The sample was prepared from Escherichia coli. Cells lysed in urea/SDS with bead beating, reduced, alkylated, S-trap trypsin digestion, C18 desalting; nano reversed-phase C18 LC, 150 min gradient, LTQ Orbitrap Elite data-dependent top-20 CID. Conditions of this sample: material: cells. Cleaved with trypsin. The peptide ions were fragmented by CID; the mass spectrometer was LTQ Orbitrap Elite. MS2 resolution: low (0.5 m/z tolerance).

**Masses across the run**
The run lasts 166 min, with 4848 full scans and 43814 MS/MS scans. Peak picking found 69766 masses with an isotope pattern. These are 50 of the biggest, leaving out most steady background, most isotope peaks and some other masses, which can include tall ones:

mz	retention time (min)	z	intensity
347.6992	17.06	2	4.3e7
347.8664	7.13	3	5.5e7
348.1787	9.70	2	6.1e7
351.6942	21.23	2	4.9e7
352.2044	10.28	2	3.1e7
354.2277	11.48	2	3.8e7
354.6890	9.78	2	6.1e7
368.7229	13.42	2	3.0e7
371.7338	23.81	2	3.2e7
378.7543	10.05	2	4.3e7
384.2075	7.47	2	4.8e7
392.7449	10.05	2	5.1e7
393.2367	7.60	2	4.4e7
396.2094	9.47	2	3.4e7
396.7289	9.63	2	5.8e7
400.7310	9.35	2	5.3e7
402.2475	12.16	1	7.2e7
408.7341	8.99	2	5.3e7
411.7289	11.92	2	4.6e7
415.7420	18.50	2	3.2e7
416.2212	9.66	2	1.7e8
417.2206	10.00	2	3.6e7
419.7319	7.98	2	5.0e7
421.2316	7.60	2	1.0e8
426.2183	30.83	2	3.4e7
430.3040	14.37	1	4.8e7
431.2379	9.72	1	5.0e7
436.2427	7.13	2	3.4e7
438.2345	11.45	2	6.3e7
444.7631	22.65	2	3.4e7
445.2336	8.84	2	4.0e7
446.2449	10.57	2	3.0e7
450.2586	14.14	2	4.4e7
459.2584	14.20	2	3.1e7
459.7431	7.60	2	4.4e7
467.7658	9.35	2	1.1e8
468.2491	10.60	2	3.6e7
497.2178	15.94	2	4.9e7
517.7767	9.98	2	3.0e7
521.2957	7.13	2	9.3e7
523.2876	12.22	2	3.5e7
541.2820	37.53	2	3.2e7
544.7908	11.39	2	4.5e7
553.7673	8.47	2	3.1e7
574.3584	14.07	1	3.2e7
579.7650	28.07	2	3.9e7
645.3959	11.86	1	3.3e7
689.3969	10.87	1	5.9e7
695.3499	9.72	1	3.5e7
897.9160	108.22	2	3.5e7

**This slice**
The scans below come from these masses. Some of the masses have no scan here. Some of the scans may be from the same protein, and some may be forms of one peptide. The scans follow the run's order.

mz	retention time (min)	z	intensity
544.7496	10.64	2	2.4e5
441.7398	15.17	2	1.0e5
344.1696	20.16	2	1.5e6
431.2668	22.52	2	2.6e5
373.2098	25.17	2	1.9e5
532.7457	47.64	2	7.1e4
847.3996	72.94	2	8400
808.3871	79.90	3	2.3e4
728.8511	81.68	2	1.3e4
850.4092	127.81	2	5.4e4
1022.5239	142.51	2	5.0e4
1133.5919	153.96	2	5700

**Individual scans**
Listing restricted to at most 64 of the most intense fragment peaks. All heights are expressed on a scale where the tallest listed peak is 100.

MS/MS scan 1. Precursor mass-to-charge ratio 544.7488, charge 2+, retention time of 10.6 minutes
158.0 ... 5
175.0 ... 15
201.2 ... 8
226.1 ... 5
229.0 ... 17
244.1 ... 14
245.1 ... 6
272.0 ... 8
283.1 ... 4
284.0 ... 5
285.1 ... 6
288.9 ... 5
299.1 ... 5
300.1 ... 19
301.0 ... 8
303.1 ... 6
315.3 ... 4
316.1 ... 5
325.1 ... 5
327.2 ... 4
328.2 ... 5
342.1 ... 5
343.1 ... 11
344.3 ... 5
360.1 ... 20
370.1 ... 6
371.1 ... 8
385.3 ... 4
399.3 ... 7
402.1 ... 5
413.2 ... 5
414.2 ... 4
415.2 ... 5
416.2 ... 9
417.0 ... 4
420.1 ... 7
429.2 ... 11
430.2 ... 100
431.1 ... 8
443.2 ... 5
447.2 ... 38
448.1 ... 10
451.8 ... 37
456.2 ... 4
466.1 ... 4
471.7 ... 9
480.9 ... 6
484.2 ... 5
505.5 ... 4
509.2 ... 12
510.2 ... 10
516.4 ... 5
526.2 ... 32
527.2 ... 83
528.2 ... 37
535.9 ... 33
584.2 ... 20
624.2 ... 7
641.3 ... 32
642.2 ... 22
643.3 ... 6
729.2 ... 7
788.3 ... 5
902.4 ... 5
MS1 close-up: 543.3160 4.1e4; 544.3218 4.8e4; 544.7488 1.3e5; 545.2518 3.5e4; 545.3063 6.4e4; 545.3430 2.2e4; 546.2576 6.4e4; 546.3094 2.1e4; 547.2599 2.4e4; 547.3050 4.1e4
Fragment matches: y4-NH3+ or b5-H2O+ (430.2) | y4+ (447.2) | y9++ (451.8) | p-H2O++ (535.9) | y6+ (641.3) | b7+ (642.2) | y3+ (360.1) | y5+ (584.2) | b3+ (244.1) | y4-H2O+ (429.2) | y3-NH3+ (343.1) | b10++ (471.7) | b8+ (729.2) | a5+ (420.1) | y2-H2O+ (285.1) | y2+ (303.1) | b7+ isotope (643.3) | y7+ (788.3) | y9+ (902.4) | b3-H2O+ (226.1) | y3-H2O+ (342.1) | b4-H2O+ (283.1)
Proposed peptide: GEGGFGHSGRQ (0.99)

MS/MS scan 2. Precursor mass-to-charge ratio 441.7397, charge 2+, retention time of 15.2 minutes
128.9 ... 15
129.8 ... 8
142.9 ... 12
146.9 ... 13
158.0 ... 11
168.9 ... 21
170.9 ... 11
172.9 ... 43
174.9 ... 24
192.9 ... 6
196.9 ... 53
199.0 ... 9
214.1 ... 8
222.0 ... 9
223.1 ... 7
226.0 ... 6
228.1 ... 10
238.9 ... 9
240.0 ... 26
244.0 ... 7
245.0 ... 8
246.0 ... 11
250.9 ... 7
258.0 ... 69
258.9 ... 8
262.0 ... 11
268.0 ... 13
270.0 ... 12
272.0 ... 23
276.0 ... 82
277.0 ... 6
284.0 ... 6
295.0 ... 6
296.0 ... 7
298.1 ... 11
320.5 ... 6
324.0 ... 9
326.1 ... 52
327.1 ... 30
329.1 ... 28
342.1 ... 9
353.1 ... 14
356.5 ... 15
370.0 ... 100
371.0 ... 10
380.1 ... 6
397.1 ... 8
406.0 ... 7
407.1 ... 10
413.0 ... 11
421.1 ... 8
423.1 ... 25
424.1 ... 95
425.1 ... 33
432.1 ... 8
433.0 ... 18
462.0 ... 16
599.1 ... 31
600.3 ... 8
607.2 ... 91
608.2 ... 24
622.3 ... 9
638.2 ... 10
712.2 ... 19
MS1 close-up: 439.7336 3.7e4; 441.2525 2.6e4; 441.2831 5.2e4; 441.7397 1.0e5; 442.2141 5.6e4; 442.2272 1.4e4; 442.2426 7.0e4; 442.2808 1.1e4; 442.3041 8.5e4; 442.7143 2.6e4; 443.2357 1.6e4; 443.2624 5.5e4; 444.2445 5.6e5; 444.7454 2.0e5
Fragment matches: b6+ (607.2) | y2+ (276.0) | y2-H2O+ (258.0) | y5+ (599.1) | b6+ isotope (608.2) | y6+ (712.2) | y4+ (462.0) | y6++ (356.5) | y1+ (146.9) | a2+ (142.9) | b2+ (170.9) | b4+ (421.1) | y5+ isotope (600.3) | b3+ (284.0)
Proposed peptide: GIIHADEK (0.98)

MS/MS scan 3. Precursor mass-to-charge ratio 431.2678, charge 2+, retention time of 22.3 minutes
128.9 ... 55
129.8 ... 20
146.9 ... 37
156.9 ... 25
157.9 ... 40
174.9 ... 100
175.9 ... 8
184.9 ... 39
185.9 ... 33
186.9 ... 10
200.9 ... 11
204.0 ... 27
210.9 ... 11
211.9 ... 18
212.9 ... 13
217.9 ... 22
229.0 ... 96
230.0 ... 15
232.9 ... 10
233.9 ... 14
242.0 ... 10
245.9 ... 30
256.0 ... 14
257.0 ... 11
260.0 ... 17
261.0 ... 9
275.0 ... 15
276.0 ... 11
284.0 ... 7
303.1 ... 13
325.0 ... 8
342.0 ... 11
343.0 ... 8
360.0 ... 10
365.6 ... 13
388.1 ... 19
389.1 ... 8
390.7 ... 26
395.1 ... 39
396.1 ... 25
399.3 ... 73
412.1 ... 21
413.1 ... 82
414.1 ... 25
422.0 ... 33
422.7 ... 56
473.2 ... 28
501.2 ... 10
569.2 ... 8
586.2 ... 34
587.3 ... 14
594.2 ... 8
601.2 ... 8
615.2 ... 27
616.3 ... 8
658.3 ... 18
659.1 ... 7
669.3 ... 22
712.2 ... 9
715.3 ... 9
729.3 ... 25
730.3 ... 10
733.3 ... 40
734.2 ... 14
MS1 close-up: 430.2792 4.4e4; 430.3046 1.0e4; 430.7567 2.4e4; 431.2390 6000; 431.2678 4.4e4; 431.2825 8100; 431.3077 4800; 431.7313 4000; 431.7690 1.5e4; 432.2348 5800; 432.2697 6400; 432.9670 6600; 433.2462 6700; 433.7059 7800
Fragment matches: y1+ (146.9) | p-H2O++ (422.0) | b3+ (388.1) | b2+ (260.0) | b4+ (501.2) | b6+ (715.3)
Proposed peptide: MKKIDVK (0.98)

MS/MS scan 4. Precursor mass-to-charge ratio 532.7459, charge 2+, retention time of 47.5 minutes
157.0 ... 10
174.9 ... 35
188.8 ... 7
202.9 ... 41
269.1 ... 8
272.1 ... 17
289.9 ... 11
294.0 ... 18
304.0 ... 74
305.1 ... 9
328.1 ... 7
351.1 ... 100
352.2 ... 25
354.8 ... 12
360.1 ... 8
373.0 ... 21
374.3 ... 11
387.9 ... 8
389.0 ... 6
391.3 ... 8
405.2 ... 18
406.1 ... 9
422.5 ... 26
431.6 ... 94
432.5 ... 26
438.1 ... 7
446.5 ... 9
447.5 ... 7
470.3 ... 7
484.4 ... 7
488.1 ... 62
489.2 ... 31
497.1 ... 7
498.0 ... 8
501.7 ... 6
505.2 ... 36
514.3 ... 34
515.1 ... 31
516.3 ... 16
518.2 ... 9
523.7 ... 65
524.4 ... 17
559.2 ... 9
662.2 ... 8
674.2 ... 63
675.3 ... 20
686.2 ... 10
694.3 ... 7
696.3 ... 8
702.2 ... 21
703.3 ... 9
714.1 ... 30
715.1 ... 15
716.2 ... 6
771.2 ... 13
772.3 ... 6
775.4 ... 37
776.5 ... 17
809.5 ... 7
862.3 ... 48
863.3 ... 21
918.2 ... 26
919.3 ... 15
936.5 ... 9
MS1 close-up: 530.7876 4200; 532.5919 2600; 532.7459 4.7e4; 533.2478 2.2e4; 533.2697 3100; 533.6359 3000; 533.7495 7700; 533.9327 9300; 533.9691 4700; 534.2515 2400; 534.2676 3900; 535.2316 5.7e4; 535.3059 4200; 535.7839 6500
Fragment matches: y3+ (351.1) | y7++ (431.6) | p-H2O++ (523.7) | y5+ (674.2) | y4+ (488.1) | y7+ (862.3) | b2+ (202.9) | y6+ (775.4) | a2+ (174.9) | b6+ (714.1) | b8+ (918.2) | y3+ isotope (352.2) | b4-H2O+ (373.0) | y7+ isotope (863.3) | y5+ isotope (675.3) | y2+ (294.0) | y6+ isotope (776.5) | b6+ isotope (715.1) | b8+ isotope (919.3) | b7+ (771.2) | b3+ (289.9) | a6+ (686.2) | b6-H2O+ (696.3) | b7+ isotope (772.3)
Proposed peptide: SDSTWHGFK (0.99)

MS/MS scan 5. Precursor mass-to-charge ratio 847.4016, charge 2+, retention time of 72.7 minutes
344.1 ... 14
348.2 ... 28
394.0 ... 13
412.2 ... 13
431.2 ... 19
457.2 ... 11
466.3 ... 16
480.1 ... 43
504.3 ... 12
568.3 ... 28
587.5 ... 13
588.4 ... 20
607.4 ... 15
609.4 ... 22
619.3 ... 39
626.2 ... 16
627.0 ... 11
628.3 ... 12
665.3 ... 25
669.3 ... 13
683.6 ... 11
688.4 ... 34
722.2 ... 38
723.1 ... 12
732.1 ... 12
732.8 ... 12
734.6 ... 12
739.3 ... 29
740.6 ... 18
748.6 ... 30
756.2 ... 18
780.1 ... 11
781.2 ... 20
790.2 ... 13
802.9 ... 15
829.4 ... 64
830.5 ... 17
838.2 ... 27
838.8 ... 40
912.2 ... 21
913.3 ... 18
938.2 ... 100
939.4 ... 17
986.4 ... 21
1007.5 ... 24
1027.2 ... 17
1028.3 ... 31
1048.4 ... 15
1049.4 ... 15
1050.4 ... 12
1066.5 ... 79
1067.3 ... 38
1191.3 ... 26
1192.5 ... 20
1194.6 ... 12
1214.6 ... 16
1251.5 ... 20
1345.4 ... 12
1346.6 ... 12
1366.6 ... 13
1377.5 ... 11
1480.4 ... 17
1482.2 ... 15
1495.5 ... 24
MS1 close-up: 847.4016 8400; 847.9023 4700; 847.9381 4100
Fragment matches: y8+ (938.2) | y9+ (1066.5) | y4+ (480.1) | p-H2O++ (838.8) | y6+ (722.2) | y9+ isotope (1067.3) | b7-NH3+ (739.3) | y13+ (1495.5) | y11+ (1251.5) | b7+ (756.2) | y8+ isotope (939.4) | y11++ (626.2) | y12+ (1366.6) | y6+ isotope (723.1) | b6+ (628.3) | y10+ (1194.6)
Proposed peptide: VVEDGKQSELEAMCR (0.99)

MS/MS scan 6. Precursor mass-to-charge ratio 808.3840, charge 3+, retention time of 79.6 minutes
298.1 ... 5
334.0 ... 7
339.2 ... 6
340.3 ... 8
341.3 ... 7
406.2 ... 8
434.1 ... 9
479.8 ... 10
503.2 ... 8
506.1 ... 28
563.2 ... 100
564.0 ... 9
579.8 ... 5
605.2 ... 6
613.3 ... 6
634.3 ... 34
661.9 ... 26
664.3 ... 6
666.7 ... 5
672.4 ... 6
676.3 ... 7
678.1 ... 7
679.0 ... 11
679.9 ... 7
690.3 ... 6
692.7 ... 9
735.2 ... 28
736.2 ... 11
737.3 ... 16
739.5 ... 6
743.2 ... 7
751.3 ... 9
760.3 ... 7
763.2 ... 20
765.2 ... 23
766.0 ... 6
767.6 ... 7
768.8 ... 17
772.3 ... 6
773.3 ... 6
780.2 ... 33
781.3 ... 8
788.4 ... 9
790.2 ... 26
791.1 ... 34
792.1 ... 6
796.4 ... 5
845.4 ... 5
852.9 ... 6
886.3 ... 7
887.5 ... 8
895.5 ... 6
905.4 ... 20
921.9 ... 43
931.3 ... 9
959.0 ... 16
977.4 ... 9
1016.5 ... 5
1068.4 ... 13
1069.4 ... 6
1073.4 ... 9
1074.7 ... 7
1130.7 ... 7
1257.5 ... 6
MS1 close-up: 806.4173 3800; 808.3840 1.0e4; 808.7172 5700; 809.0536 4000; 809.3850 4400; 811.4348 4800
Fragment matches: none
Proposed peptide: unknown

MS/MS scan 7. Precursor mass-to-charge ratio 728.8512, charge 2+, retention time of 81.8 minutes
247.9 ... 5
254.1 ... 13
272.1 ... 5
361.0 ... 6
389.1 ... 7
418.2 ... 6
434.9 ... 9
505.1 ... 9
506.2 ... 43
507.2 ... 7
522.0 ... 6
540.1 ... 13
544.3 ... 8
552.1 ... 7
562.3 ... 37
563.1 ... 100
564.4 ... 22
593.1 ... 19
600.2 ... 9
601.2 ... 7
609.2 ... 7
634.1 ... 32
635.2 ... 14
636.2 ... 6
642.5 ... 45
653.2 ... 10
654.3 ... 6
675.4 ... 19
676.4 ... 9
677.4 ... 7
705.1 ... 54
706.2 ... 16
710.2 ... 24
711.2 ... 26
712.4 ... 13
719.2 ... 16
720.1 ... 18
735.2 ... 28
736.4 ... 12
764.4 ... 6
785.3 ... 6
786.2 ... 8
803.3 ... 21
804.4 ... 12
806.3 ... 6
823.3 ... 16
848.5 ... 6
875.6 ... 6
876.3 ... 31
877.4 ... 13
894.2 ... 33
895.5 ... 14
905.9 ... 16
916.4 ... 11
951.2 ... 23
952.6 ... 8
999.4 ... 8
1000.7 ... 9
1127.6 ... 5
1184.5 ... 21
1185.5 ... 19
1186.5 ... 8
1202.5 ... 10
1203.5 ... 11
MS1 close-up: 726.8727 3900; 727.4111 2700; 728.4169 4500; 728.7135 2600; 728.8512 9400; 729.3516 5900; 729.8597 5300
Fragment matches: y5+ (563.1) | b6-NH3+ (705.1) | y4+ (506.2) | b8+ (894.2) | y6+ (634.1) | b8-H2O+ (876.3) | y7+ (735.2) | b9+ (951.2) | b7+ (823.3) | b6-NH3+ isotope (706.2) | y6+ isotope (635.2) | b8-H2O+ isotope (877.4) | y7+ isotope (736.4) | b4+ (552.1) | b5+ (609.2) | b3+ (389.1) | y4+ isotope (507.2) | a3+ (361.0) | b7-NH3+ (806.3)
Proposed peptide: N[Ammonia-loss]QYYGITAGPAYR (0.55) / NQ[Ammonia-loss]YYGITAGPAYR (0.20)
Too few site-determining ions to place the modification firmly.

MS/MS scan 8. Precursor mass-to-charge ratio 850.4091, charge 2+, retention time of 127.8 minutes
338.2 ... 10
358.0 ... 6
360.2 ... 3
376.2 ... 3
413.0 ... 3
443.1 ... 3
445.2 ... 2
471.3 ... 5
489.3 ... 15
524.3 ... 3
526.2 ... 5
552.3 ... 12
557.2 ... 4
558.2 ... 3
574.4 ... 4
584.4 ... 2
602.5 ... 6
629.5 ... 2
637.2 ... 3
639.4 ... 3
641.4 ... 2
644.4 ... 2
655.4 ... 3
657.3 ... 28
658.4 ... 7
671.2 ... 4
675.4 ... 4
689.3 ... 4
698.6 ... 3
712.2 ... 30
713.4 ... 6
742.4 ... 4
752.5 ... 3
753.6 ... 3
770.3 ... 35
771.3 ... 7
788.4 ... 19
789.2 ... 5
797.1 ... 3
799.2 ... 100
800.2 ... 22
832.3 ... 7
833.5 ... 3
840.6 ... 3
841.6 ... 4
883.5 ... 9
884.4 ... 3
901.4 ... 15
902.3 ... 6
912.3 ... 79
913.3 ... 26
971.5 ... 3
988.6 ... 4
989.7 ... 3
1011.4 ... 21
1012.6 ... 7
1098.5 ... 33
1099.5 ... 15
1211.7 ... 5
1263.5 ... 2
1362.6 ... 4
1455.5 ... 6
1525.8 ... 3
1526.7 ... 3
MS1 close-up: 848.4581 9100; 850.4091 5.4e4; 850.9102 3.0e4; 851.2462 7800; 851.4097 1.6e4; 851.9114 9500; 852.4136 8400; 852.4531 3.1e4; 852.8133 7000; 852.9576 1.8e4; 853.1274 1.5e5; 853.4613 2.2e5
Fragment matches: y6+ (799.2) | y7+ (912.3) | b7-H2O+ (770.3) | y9+ (1098.5) | y5+ (712.2) | y7+ isotope (913.3) | y6+ isotope (800.2) | y8+ (1011.4) | b7+ (788.4) | b4+ (489.3) | y9+ isotope (1099.5) | b8+ (901.4) | y4+ (552.3) | y2+ (338.2) | b8-H2O+ (883.5) | y8+ isotope (1012.6) | b7-H2O+ isotope (771.3) | b8+ isotope (902.3) | y12+ (1455.5) | y5+ isotope (713.4) | y10+ (1211.7) | b12+ (1362.6) | b6+ (689.3) | b6-H2O+ (671.2) | a5+ (574.4) | b9+ (988.6) | b13+ (1525.8) | b9+ isotope (989.7) | b8-H2O+ isotope (884.4) | b13+ isotope (1526.7) | b3+ (360.2) | b5-H2O+ (584.4) | b11+ (1263.5)
Proposed peptide: IMDELSVISC[Carbamidomethyl]DVYR (0.99)

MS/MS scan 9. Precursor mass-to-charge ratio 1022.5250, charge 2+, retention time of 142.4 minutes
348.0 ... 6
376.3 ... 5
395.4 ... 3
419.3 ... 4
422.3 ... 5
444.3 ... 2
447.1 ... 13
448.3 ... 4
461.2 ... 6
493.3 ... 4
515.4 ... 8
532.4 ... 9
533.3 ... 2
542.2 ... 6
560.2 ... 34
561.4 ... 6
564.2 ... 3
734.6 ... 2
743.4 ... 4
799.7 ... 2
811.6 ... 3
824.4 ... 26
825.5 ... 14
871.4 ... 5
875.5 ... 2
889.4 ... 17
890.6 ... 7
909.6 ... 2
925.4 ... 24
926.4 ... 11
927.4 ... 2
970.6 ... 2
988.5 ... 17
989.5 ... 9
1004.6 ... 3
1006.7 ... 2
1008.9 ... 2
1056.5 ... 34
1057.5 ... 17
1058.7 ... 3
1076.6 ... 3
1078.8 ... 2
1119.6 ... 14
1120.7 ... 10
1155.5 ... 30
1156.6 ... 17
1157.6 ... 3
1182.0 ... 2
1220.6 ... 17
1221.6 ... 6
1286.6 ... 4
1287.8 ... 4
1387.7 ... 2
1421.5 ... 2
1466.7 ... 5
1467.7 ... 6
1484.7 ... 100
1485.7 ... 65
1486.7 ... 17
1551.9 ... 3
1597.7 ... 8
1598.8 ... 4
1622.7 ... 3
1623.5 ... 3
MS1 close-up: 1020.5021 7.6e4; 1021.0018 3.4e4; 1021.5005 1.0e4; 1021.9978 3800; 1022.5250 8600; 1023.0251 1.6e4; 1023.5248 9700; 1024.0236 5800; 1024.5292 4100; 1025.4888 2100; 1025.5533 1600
Fragment matches: y13+ (1484.7) | y13+ isotope (1485.7) | y9+ (1056.5) | b5+ (560.2) | y10+ (1155.5) | y7+ (824.4) | y8+ (925.4) | b9+ (988.5) | y10+ isotope (1156.6) | b8+ (889.4) | b11+ (1220.6) | y9+ isotope (1057.5) | b10+ (1119.6) | y7+ isotope (825.5) | b4+ (447.1) | y8+ isotope (926.4) | b10+ isotope (1120.7) | b9+ isotope (989.5) | a5+ (532.4) | y14+ (1597.7) | b8+ isotope (890.6) | b11+ isotope (1221.6) | b3+ (348.0) | y13-NH3+ (1467.7) | b5-H2O+ (542.2) | b5+ isotope (561.4) | y13-H2O+ (1466.7) | b8-H2O+ (871.4) | y3+ (422.3) | y4+ (493.3) | y14+ isotope (1598.8) | y11+ (1286.6) | a4+ (419.3) | b4+ isotope (448.3) | b15+ (1622.7) | y5+ (564.2) | b9-H2O+ (970.6) | y12+ (1387.7)
Proposed peptide: AFEVLPTMVMTPYAAFQK (0.99)

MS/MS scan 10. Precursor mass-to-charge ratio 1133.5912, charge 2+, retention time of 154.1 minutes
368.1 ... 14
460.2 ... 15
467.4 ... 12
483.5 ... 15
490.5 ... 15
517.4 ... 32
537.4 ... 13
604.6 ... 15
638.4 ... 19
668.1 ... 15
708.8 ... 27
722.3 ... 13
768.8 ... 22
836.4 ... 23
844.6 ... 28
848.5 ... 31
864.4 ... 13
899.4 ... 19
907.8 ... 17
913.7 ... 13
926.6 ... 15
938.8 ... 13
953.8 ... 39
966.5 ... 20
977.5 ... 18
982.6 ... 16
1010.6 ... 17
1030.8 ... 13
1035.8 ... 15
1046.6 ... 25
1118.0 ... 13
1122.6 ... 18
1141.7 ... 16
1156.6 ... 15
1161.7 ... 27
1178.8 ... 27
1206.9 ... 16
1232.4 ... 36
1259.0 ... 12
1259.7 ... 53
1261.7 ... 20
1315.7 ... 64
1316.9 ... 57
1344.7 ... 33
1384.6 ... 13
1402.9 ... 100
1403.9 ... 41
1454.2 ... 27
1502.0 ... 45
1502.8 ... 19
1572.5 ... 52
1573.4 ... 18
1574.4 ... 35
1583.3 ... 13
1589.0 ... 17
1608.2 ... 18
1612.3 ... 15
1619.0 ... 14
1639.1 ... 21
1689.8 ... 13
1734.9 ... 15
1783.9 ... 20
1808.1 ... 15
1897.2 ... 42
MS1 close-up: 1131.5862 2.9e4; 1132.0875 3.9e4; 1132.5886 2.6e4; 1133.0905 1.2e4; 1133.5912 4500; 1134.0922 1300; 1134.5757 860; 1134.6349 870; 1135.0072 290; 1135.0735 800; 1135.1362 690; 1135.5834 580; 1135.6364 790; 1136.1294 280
Fragment matches: none
Proposed peptide: no reliable match

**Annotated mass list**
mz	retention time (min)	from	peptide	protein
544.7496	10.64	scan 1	GEGGFGHSGRQ	dut
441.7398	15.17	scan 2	GIIHADEK	gluQ
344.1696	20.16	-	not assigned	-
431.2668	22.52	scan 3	MKKIDVK	dut
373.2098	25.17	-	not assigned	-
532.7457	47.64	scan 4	SDSTWHGFK	cadA
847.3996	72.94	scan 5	VVEDGKQSELEAMCR	ppc
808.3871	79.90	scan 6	not assigned	-
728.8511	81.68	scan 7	N[Ammonia-loss]QYYGITAGPAYR (uncertain)	ompX, if the peptide is right
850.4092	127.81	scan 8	IMDELSVISC[Carbamidomethyl]DVYR	ppc
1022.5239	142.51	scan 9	AFEVLPTMVMTPYAAFQK	cadA
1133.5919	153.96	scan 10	not assigned	-

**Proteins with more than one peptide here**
- Scans 1 and 3: 2 peptides of Deoxyuridine 5'-triphosphate nucleotidohydrolase (dut, P06968). These scans cover residues 2-8 and 142-152 of its 152 residues.
- Scans 4 and 9: 2 peptides of Inducible lysine decarboxylase (cadA, P0A9H4). These scans cover residues 469-477 and 609-626 of its 715 residues.
- Scans 5 and 8: 2 peptides of Phosphoenolpyruvate carboxylase (ppc, P00864). These scans cover residues 656-669 and 741-755 of its 883 residues.